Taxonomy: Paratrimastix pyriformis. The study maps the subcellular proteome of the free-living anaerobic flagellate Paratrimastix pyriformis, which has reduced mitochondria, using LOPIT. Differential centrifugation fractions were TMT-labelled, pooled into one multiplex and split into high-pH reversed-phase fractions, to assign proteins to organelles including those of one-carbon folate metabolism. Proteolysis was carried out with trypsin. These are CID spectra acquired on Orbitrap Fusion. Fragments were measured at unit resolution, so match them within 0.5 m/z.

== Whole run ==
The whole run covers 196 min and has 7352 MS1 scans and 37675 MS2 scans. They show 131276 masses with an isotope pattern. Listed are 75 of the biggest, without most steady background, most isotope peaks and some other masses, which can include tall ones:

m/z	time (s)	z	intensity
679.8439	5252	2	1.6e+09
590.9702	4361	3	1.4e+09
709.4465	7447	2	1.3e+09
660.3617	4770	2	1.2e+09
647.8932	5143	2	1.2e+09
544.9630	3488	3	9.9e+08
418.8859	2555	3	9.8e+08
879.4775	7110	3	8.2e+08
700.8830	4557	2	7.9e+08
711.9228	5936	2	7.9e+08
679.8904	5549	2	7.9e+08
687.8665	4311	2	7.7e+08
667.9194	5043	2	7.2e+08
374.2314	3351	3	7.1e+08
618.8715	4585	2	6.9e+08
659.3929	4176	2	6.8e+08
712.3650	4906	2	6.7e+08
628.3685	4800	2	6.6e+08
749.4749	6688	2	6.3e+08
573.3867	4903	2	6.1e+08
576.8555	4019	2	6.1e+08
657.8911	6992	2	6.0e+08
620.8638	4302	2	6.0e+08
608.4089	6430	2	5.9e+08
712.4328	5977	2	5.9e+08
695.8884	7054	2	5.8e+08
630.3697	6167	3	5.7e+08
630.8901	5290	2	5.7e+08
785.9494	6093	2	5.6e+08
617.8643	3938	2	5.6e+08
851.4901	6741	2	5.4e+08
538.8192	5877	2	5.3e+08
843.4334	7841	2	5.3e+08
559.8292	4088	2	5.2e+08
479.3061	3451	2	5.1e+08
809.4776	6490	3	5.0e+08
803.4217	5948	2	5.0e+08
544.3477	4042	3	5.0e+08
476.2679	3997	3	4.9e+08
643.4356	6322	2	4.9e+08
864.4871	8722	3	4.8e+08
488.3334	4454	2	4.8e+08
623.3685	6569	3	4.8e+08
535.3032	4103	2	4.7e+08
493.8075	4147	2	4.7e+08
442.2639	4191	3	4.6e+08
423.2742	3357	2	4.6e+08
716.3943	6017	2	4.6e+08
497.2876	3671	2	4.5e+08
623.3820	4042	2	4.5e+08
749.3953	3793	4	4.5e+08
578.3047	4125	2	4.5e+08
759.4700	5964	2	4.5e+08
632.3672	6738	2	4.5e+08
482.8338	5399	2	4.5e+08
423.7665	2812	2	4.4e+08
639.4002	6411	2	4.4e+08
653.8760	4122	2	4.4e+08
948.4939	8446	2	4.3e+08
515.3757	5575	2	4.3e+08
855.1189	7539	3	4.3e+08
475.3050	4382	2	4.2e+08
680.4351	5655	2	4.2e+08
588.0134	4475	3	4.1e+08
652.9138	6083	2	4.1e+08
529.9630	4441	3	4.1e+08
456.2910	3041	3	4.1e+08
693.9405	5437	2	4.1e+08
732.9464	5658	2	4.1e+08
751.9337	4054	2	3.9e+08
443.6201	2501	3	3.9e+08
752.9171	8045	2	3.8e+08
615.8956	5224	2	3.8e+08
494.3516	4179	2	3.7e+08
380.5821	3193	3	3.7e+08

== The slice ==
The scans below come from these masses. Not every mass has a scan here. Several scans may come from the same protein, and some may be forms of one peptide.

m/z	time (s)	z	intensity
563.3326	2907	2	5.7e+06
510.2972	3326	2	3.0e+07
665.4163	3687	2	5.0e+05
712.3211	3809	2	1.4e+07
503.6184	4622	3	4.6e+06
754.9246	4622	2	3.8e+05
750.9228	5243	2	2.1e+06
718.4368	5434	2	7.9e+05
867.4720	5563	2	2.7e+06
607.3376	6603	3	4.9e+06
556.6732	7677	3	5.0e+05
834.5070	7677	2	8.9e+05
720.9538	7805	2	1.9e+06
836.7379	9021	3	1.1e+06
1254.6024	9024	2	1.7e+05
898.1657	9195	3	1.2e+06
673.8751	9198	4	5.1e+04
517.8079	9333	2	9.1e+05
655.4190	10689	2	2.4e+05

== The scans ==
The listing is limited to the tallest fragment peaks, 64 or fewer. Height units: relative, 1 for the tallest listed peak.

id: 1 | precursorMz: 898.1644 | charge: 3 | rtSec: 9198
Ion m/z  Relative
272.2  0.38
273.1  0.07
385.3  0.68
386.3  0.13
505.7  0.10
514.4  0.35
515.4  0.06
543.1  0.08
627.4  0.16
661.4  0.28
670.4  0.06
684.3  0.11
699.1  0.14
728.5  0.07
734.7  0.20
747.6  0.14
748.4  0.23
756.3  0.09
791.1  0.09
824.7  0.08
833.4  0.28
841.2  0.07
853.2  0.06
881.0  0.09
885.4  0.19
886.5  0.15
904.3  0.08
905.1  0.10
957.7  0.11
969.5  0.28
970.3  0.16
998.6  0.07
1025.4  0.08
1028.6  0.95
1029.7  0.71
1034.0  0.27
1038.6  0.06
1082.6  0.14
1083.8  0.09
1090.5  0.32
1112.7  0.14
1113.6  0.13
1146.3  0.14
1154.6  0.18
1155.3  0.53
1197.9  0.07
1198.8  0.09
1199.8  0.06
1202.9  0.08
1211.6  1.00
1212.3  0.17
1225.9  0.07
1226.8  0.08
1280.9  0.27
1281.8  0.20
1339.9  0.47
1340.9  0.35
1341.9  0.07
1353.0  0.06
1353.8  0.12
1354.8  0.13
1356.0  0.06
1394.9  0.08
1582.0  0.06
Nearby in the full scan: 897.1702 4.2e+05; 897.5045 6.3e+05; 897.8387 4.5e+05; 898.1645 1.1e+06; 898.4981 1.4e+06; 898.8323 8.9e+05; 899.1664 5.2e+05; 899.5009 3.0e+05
Fragment matches:
y2+ 272.2
y3+ 385.3
y5+ 627.4
y7+ 885.4
y8+ 998.6
y9+ 1112.7
y10+ 1225.9
y12+ 1353.8
y15++ 833.4
b8+ 957.7
b9+ 1028.6
b11+ 1226.8
b12+ 1339.9
b12++ 670.4
b13++ 699.1
b14++ 734.7
b15++ 791.1
b18++ 969.5
b19++ 1034.0
b21++ 1154.6
b22++ 1211.6
b12-H2O++ 661.4
b3+ or y4+ 514.4
y21++ or b20++ 1090.5
y3+ isotope 386.3
b9+ isotope 1029.7
y9+ isotope 1113.6
b12+ isotope 1340.9
Candidate: [+229.1629]-VNAGLGDTAPTIGALNLEELELPR (confidence 99%)
Protein: Adp-ribosylation factor (PAPYR_11155, A0ABQ8U713)

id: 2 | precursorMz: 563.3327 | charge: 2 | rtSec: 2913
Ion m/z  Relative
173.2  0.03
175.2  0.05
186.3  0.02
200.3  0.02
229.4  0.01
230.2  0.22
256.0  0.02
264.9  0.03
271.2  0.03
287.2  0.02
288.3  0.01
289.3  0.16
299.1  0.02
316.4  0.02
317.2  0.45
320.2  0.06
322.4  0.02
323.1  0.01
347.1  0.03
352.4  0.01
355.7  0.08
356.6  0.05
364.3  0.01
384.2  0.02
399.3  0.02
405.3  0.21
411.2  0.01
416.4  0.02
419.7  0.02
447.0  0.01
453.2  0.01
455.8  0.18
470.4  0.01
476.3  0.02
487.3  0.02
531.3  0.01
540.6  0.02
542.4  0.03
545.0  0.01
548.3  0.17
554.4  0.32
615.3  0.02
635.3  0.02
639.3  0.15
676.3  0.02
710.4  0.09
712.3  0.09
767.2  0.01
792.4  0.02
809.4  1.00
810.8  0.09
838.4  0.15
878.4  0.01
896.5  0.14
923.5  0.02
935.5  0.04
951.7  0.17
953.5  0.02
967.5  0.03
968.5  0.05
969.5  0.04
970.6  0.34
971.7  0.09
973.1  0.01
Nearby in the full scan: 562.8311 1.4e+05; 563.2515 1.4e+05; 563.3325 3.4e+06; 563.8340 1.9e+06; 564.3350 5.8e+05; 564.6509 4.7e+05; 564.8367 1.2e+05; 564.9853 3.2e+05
Fragment matches:
y1+ 175.2
y5+ 615.3
y6+ 712.3
y7+ 809.4
y7++ 405.3
b1+ 317.2
b4+ 639.3
b5+ 710.4
b6+ 838.4
b7+ 951.7
y2-NH3+ 271.2
y7-NH3+ 792.4
a1+ 289.3
a7+ 923.5
precursor-H2O++ 554.4
Candidate: [+229.1629]-SPPQAQLR (confidence 99%)
Protein: ZZ-type domain-containing protein (PAPYR_6904, A0ABQ8UJT9)

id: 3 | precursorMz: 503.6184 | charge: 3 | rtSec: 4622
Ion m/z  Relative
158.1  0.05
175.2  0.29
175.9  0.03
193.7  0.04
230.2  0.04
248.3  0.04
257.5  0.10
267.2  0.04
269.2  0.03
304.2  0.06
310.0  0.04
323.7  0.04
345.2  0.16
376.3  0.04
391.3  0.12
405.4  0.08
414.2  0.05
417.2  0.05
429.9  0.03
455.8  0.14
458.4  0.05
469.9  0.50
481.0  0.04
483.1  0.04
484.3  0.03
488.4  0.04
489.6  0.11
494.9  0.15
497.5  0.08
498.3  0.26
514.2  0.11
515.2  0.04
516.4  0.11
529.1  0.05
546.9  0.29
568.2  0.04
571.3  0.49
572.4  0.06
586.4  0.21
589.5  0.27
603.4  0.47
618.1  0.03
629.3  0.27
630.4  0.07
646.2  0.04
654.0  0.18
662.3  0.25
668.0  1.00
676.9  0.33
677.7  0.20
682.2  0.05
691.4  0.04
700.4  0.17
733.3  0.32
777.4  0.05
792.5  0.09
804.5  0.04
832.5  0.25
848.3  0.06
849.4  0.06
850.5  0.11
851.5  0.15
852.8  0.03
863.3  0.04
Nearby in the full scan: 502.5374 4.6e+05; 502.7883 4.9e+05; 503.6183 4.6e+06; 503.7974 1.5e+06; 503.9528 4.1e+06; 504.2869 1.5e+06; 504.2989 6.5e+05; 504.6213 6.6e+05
Fragment matches:
y1+ 175.2
y2+ 304.2
y3+ 417.2
y4+ 514.2
y5+ 571.3
y6+ 700.4
y7+ 863.3
b4++ 405.4
b5++ 469.9
b6++ 498.3
b7++ 546.9
b8++ 603.4
b9++ 668.0
y1-NH3+ 158.1
b3-NH3+ 629.3
b4-NH3+ 792.5
y5+ isotope 572.4
b3-NH3+ isotope 630.4
Candidate: [+229.1629]-RFLYEGPIER (confidence 99%)
Protein: ZZ-type domain-containing protein (PAPYR_6904, A0ABQ8UJT9)

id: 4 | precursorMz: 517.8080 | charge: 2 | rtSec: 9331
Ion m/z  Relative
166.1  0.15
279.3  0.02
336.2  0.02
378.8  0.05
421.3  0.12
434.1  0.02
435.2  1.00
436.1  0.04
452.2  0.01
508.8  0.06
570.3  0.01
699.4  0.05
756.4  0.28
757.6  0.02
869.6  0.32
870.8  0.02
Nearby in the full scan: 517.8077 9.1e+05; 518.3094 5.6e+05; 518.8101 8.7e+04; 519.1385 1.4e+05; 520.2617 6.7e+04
Fragment matches:
y1+ 166.1
y3+ 336.2
b4+ 699.4
b5+ 756.4
b6+ 869.6
precursor-H2O++ 508.8
Candidate: [+229.1629]-INLEGIF (confidence 99%)
Protein: Glycylpeptide N-tetradecanoyltransferase (PAPYR_2788, A0ABQ8UR11)

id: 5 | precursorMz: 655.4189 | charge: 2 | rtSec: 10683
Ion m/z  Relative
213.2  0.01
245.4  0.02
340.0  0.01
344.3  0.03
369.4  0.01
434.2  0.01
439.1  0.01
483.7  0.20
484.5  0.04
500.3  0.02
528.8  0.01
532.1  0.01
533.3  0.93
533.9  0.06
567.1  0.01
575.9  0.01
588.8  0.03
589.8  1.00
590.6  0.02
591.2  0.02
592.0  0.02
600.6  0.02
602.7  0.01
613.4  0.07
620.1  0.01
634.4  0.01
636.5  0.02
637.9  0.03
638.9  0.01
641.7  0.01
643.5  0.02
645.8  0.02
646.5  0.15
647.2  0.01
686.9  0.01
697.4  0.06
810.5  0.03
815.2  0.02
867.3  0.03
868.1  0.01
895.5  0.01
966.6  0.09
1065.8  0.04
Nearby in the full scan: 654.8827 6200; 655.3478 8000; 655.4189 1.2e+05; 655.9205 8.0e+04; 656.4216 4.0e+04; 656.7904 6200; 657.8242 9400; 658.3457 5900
Fragment matches:
y3+ 344.3
y6+ 613.4
b5+ 697.4
b6+ 810.5
b8+ 966.6
b9+ 1065.8
precursor-H2O++ 646.5
Candidate: [+229.1629]-IDAPALGVVLL (confidence 90%)
Protein: Glycylpeptide N-tetradecanoyltransferase (PAPYR_2788, A0ABQ8UR11)

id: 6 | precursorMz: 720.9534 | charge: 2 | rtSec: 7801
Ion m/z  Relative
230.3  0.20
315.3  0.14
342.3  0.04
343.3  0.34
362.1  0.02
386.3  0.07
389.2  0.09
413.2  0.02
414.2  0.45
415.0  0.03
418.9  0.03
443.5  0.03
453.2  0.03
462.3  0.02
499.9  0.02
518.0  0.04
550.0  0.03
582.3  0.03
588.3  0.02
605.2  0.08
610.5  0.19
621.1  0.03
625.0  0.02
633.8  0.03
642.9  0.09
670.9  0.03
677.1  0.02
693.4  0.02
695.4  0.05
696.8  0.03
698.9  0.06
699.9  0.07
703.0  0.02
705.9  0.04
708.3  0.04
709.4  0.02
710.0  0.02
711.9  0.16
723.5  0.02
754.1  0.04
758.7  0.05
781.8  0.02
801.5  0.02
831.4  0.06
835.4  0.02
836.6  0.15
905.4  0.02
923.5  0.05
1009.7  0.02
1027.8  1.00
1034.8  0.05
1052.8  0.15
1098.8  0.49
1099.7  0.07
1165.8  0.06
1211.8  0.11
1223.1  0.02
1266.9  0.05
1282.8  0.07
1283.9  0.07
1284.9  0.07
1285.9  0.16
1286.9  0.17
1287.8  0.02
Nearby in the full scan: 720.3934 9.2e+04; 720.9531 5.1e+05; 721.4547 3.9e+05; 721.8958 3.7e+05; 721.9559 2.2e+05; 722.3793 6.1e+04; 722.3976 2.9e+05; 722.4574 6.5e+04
Fragment matches:
y3+ 389.2
y5+ 605.2
y7+ 831.4
y9+ 1027.8
y10+ 1098.8
y10++ 550.0
b1+ 343.3
b2+ 414.2
b4+ 610.5
b5+ 723.5
b6+ 836.6
b7+ 923.5
b8+ 1052.8
b9+ 1165.8
b10+ 1266.9
y9-H2O+ 1009.7
b8-H2O+ 1034.8
a1+ 315.3
a2+ 386.3
a4+ 582.3
a5+ 695.4
precursor-H2O++ 711.9
b2+ isotope 415.0
y10+ isotope 1099.7
Candidate: [+229.1629]-LAPVLISEITR (confidence 99%)
Protein: Glycylpeptide N-tetradecanoyltransferase (PAPYR_2788, A0ABQ8UR11)

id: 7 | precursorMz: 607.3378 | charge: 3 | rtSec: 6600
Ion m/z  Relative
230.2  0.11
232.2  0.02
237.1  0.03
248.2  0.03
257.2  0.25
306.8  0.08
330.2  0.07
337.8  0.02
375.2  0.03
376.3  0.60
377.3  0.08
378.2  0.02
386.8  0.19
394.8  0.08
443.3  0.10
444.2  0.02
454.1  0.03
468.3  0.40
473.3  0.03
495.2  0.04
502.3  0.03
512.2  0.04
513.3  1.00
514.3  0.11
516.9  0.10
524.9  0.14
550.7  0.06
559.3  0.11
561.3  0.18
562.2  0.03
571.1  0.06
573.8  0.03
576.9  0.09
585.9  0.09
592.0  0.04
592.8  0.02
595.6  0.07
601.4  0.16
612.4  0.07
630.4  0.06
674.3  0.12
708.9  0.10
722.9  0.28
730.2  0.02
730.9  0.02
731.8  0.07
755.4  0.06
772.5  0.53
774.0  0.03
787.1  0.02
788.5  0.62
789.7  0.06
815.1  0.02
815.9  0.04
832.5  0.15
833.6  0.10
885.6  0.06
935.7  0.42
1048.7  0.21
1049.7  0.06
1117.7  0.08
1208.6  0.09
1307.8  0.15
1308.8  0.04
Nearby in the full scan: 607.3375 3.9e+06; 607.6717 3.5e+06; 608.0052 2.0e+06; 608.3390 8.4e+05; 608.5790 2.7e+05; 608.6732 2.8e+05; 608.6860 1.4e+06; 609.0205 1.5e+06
Fragment matches:
y1+ 376.3
y2+ 513.3
y2++ 257.2
y3+ 612.4
y3++ 306.8
y4+ 772.5
y4++ 386.8
y5+ 885.6
y5++ 443.3
y6++ 516.9
y8++ 630.4
b3+ 561.3
b4+ 674.3
b5+ 788.5
b5++ 394.8
b6+ 935.7
b6++ 468.3
b7+ 1048.7
b7++ 524.9
b8+ 1208.6
b9+ 1307.8
b10++ 722.9
y4-NH3+ 755.4
precursor-H2O+++ 601.4
y1+ isotope 377.3
y2+ isotope 514.3
b3+ isotope 562.2
b7+ isotope 1049.7
b9+ isotope 1308.8
Candidate: [+229.1629]-MAEINFLC[+57.0215]VHK[+229.1629] (confidence 99%)
Protein: Glycylpeptide N-tetradecanoyltransferase (PAPYR_2788, A0ABQ8UR11)

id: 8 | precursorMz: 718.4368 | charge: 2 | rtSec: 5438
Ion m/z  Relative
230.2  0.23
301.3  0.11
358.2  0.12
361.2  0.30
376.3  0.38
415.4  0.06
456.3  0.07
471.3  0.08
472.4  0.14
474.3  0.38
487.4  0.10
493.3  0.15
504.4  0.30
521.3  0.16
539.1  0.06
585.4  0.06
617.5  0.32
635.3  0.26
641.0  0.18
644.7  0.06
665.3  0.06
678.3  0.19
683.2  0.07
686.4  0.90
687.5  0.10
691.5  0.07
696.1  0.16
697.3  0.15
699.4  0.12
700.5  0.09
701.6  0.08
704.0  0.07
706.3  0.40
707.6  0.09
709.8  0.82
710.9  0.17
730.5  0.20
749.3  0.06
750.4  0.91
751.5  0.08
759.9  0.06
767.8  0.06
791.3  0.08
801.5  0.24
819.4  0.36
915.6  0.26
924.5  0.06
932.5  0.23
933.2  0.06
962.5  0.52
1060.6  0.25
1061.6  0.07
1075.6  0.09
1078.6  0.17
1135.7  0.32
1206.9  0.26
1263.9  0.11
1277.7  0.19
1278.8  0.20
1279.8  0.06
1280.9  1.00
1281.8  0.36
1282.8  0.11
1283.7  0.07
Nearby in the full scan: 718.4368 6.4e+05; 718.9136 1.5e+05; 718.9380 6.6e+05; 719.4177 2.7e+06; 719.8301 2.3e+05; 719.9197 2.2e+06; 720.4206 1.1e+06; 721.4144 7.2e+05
Fragment matches:
y1+ 376.3
y2+ 504.4
y3+ 617.5
y4+ 730.5
y6+ 915.6
y7+ 1078.6
y8+ 1135.7
b1+ 301.3
b2+ 358.2
b3+ 521.3
b4+ 635.3
b5+ 706.3
b6+ 819.4
b7+ 932.5
b8+ 1060.6
y2-NH3+ 487.4
a3+ 493.3
y5+ or b6-H2O+ 801.5
precursor-H2O++ 709.8
Candidate: [+229.1629]-AGYNALLQK[+229.1629] (confidence 99%)
Protein: ZZ-type domain-containing protein (PAPYR_6904, A0ABQ8UJT9)

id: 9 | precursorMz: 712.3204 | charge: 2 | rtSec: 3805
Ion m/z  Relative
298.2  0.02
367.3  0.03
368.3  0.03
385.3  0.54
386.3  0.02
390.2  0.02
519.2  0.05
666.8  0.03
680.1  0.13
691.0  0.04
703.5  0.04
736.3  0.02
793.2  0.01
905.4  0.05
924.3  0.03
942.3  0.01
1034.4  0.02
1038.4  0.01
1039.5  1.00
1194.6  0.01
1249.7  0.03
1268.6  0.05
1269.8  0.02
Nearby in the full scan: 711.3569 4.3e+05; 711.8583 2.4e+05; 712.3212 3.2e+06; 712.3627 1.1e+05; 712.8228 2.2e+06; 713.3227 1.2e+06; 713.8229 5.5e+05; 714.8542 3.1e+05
Fragment matches:
y3+ 385.3
y8+ 905.4
y9+ 1034.4
b1+ 390.2
b2+ 519.2
b4+ 736.3
b5+ 793.2
b6+ 924.3
b7+ 1039.5
b9+ 1249.7
y3-H2O+ 367.3
y3-NH3+ 368.3
precursor-H2O++ 703.5
y3+ isotope 386.3
Candidate: [+229.1629]-C[+57.0215]EGC[+57.0215]GMDPIR (confidence 99%)
Protein: ZZ-type domain-containing protein (PAPYR_6904, A0ABQ8UJT9)

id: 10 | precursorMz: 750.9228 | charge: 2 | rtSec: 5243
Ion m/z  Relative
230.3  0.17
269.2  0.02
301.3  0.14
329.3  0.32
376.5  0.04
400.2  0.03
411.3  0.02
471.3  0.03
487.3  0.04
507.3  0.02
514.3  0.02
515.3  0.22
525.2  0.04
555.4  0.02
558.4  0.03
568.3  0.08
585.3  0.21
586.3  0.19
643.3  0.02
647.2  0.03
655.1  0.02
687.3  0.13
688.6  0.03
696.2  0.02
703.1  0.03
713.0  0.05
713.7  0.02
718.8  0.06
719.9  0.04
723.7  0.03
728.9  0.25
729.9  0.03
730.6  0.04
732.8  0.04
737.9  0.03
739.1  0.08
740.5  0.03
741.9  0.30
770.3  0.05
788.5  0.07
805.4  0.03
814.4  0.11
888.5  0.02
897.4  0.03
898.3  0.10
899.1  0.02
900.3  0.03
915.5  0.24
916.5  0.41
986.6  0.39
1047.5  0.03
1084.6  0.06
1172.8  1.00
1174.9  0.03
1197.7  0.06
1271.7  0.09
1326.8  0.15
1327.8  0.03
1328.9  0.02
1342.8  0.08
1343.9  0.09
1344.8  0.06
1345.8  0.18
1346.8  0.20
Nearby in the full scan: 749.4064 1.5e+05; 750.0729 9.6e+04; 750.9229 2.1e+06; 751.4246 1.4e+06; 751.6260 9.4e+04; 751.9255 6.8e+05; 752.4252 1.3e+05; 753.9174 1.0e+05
Fragment matches:
y5+ 585.3
y7+ 814.4
y8+ 915.5
y9+ 986.6
y10+ 1172.8
b1+ 329.3
b2+ 515.3
b4+ 687.3
b5+ 788.5
b6+ 916.5
b8+ 1084.6
b9+ 1197.7
b10+ 1326.8
y3-NH3+ 400.2
y4-NH3+ 471.3
y8-H2O+ 897.4
b5-H2O+ 770.3
a1+ 301.3
a2+ 487.3
a3+ 558.4
a6+ 888.5
b6-H2O+ or y8-NH3+ 898.3
precursor-H2O++ 741.9
b10+ isotope 1327.8
Candidate: [+229.1629]-VWATTQPAIER (confidence 99%)
Protein: Cleavage and polyadenylation specificity factor CPSF30 (PAPYR_2349, A0ABQ8UQ62)

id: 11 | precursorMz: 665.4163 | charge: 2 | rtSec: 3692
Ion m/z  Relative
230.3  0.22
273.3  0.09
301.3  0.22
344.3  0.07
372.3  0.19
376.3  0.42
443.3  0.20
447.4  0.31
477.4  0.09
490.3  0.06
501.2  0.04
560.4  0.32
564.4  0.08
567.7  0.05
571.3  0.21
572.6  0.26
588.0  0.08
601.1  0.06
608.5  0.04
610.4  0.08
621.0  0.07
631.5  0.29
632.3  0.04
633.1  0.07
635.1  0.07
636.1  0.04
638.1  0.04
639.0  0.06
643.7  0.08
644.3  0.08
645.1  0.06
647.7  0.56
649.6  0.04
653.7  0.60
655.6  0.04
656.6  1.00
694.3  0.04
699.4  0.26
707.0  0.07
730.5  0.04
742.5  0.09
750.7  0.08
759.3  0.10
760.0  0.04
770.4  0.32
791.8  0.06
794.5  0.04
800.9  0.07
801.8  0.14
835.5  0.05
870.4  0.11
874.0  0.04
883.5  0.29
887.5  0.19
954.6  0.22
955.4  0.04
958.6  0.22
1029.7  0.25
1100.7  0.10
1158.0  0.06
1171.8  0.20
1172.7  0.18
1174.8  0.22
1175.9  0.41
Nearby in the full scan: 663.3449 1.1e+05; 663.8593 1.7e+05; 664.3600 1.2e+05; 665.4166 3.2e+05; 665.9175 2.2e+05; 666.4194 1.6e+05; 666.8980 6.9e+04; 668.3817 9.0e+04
Fragment matches:
y1+ 376.3
y2+ 447.4
y3+ 560.4
y4+ 631.5
y6+ 887.5
y7+ 958.6
y8+ 1029.7
b1+ 301.3
b2+ 372.3
b3+ 443.3
b4+ 571.3
b5+ 699.4
b6+ 770.4
b7+ 883.5
b8+ 954.6
a1+ 273.3
a2+ 344.3
y5-NH3+ or a6+ 742.5
precursor-H2O++ 656.6
b8+ isotope 955.4
Candidate: [+229.1629]-AAAQQALAK[+229.1629] (confidence 99%)
Protein: Cleavage and polyadenylation specificity factor CPSF30 (PAPYR_2349, A0ABQ8UQ62)

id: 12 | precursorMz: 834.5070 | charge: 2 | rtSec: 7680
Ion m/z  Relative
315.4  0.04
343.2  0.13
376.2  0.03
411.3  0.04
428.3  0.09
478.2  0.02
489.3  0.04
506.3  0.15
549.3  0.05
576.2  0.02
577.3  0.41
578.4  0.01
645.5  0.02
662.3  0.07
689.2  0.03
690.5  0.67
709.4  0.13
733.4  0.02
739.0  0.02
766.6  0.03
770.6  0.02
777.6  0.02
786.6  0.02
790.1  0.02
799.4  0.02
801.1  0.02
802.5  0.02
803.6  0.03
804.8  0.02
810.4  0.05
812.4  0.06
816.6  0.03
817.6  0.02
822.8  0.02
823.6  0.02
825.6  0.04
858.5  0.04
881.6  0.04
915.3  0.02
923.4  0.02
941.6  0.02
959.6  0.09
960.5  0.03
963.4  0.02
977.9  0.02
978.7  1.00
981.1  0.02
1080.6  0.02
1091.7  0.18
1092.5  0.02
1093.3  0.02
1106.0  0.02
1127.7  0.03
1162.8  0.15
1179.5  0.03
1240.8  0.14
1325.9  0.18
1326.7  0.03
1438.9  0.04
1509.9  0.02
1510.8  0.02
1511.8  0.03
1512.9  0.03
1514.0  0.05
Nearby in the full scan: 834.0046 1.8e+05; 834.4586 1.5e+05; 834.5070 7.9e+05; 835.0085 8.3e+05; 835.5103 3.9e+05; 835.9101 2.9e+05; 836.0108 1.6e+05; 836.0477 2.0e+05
Fragment matches:
y4+ 428.3
y7+ 709.4
y8+ 810.4
y9+ 881.6
y10+ 978.7
y11+ 1091.7
y12+ 1162.8
y13+ 1325.9
b1+ 343.2
b2+ 506.3
b3+ 577.3
b4+ 690.5
b6+ 858.5
b7+ 959.6
b9+ 1127.7
b10+ 1240.8
y4-NH3+ 411.3
b2-NH3+ 489.3
b7-H2O+ 941.6
a1+ 315.4
a2+ 478.2
a3+ 549.3
a4+ 662.3
precursor-H2O++ 825.6
b3+ isotope 578.4
y13+ isotope 1326.7
Candidate: [+229.1629]-LYALPATPAIPGVR (confidence 99%)
Protein: Glycylpeptide N-tetradecanoyltransferase (PAPYR_2788, A0ABQ8UR11)

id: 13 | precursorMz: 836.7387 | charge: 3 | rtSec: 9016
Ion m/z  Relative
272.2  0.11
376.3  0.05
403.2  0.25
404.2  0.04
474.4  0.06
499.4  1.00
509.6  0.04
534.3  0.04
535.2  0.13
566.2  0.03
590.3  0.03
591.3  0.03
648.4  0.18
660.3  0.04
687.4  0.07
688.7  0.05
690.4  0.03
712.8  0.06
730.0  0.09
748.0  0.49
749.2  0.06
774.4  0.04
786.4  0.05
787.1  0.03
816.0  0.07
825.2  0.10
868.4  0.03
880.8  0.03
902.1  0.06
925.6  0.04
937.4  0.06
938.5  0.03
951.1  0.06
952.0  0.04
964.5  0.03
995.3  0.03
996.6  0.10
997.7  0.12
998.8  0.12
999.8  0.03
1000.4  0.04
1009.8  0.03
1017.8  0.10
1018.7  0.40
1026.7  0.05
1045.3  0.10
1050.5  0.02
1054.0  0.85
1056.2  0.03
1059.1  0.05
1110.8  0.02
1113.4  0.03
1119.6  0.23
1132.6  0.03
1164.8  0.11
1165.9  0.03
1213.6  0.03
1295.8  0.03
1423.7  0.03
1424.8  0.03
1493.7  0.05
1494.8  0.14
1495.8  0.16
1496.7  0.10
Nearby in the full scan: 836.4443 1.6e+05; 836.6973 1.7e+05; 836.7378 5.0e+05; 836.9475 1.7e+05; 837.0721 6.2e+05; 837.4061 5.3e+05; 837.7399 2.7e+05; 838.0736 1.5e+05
Fragment matches:
y2+ 272.2
y3+ 403.2
y4+ 474.4
y5+ 660.3
y7+ 937.4
y8+ 1050.5
y9+ 1213.6
b9+ 1132.6
b10+ 1295.8
b10++ 648.4
b11++ 730.0
b12++ 786.4
y3+ isotope 404.2
y7+ isotope 938.5
Candidate: [+229.1629]-FGQGDGNLNYYLYNWAMPR (confidence 90%)
Protein: Glycylpeptide N-tetradecanoyltransferase (PAPYR_2788, A0ABQ8UR11)

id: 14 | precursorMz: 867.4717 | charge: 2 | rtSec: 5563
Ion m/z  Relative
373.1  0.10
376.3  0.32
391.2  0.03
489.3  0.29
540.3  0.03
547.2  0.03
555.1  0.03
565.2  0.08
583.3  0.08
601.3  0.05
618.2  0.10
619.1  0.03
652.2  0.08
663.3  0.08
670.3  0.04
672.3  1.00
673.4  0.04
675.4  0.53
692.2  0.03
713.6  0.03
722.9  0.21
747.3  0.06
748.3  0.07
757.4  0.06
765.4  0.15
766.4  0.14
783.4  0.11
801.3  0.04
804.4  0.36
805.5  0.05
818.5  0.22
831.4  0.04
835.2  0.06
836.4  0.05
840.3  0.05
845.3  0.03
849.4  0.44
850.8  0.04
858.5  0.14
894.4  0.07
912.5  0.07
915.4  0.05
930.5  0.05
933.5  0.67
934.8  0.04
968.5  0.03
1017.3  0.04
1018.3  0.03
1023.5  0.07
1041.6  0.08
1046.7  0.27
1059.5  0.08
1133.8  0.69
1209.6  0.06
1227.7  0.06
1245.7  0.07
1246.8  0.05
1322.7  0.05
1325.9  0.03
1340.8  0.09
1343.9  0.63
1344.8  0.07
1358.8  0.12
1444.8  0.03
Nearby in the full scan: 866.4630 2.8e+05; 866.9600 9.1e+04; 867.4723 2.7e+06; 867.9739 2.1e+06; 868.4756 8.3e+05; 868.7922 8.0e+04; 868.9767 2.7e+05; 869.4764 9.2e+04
Fragment matches:
y1+ 376.3
y2+ 489.3
y3+ 618.2
y4+ 675.4
y5+ 804.4
y6+ 933.5
y7+ 1046.7
y8+ 1133.8
y10+ 1343.9
y10++ 672.3
y11+ 1444.8
y11++ 722.9
b4+ 391.2
b8+ 801.3
b9+ 930.5
b10+ 1059.5
b12+ 1245.7
b13+ 1358.8
y10-H2O+ 1325.9
b4-H2O+ 373.1
b6-H2O+ 583.3
b7-H2O+ 670.3
b8-H2O+ 783.4
b9-H2O+ 912.5
b10-H2O+ 1041.6
b12-H2O+ 1227.7
b13-H2O+ 1340.8
precursor-H2O++ 858.5
y3+ isotope 619.1
y5+ isotope 805.5
y10+ isotope 1344.8
Candidate: TTSTPISLEEGELK[+229.1629] (confidence 99%)
Protein: ZZ-type domain-containing protein (PAPYR_6904, A0ABQ8UJT9)

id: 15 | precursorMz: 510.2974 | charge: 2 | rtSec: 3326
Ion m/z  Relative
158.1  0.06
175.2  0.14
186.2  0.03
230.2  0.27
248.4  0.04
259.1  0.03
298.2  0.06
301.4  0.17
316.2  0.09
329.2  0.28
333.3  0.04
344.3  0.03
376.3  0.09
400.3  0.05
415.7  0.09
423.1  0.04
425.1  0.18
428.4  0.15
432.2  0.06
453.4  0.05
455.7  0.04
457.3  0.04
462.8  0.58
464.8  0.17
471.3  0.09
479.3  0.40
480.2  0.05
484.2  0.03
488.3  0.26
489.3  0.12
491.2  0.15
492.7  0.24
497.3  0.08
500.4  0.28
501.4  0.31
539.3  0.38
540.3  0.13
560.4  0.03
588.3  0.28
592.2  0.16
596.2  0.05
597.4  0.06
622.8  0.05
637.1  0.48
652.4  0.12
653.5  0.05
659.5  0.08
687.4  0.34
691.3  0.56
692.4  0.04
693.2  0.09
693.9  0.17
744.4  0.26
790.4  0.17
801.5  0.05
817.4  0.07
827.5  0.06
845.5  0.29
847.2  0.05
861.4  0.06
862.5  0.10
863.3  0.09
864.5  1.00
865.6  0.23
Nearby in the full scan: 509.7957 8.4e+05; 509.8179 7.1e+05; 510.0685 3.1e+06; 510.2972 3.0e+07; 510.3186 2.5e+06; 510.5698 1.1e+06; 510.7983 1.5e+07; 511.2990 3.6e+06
Fragment matches:
y1+ 175.2
y3+ 333.3
y4+ 432.2
y5+ 592.2
y6+ 691.3
b1+ 329.2
b2+ 428.4
b3+ 588.3
b4+ 687.4
b5+ 744.4
b6+ 845.5
y1-NH3+ 158.1
y2-NH3+ 259.1
y3-NH3+ 316.2
b6-H2O+ 827.5
a1+ 301.4
a2+ 400.3
a3+ 560.4
a4+ 659.5
a6+ 817.4
precursor-H2O++ 501.4
y6+ isotope 692.4
Candidate: [+229.1629]-VVC[+57.0215]VGTR (confidence 99%)
Protein: ZZ-type domain-containing protein (PAPYR_6904, A0ABQ8UJT9)

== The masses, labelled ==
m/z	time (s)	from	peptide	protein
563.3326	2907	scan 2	[+229.1629]-SPPQAQLR	ZZ-type domain-containing protein (A0ABQ8UJT9)
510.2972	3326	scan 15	[+229.1629]-VVC[+57.0215]VGTR	ZZ-type domain-containing protein (A0ABQ8UJT9)
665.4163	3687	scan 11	[+229.1629]-AAAQQALAK[+229.1629]	Cleavage and polyadenylation specificity factor CPSF30 (A0ABQ8UQ62)
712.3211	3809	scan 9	[+229.1629]-C[+57.0215]EGC[+57.0215]GMDPIR	ZZ-type domain-containing protein (A0ABQ8UJT9)
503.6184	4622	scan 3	[+229.1629]-RFLYEGPIER	ZZ-type domain-containing protein (A0ABQ8UJT9)
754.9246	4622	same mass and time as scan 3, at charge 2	[+229.1629]-RFLYEGPIER	ZZ-type domain-containing protein (A0ABQ8UJT9)
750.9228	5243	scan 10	[+229.1629]-VWATTQPAIER	Cleavage and polyadenylation specificity factor CPSF30 (A0ABQ8UQ62)
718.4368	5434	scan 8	[+229.1629]-AGYNALLQK[+229.1629]	ZZ-type domain-containing protein (A0ABQ8UJT9)
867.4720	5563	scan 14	TTSTPISLEEGELK[+229.1629]	ZZ-type domain-containing protein (A0ABQ8UJT9)
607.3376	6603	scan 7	[+229.1629]-MAEINFLC[+57.0215]VHK[+229.1629]	Glycylpeptide N-tetradecanoyltransferase (A0ABQ8UR11)
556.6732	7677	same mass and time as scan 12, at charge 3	[+229.1629]-LYALPATPAIPGVR	Glycylpeptide N-tetradecanoyltransferase (A0ABQ8UR11)
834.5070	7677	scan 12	[+229.1629]-LYALPATPAIPGVR	Glycylpeptide N-tetradecanoyltransferase (A0ABQ8UR11)
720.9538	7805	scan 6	[+229.1629]-LAPVLISEITR	Glycylpeptide N-tetradecanoyltransferase (A0ABQ8UR11)
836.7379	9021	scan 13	[+229.1629]-FGQGDGNLNYYLYNWAMPR	Glycylpeptide N-tetradecanoyltransferase (A0ABQ8UR11)
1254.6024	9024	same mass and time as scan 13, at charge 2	[+229.1629]-FGQGDGNLNYYLYNWAMPR	Glycylpeptide N-tetradecanoyltransferase (A0ABQ8UR11)
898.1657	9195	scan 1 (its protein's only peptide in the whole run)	[+229.1629]-VNAGLGDTAPTIGALNLEELELPR	Adp-ribosylation factor (A0ABQ8U713) (rests on one peptide)
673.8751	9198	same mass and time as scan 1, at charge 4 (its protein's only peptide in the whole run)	[+229.1629]-VNAGLGDTAPTIGALNLEELELPR	Adp-ribosylation factor (A0ABQ8U713) (rests on one peptide)
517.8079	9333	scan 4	[+229.1629]-INLEGIF	Glycylpeptide N-tetradecanoyltransferase (A0ABQ8UR11)
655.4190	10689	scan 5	[+229.1629]-IDAPALGVVLL	Glycylpeptide N-tetradecanoyltransferase (A0ABQ8UR11)

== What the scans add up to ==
- Scans 2, 3, 8, 9, 14 and 15: 6 peptides of ZZ-type domain-containing protein (PAPYR_6904, A0ABQ8UJT9). These scans cover residues 86-94, 198-205, 268-281, 322-331, 335-341 and 665-674 of its 727 residues.
- Scans 4, 5, 6, 7, 12 and 13: 6 peptides of Glycylpeptide N-tetradecanoyltransferase (PAPYR_2788, A0ABQ8UR11). These scans cover residues 164-174, 181-191, 193-199, 248-261 and 391-420 of its 420 residues.
- Scans 10 and 11: 2 peptides of Cleavage and polyadenylation specificity factor CPSF30 (PAPYR_2349, A0ABQ8UQ62). These scans cover residues 17-27 and 238-246 of its 433 residues.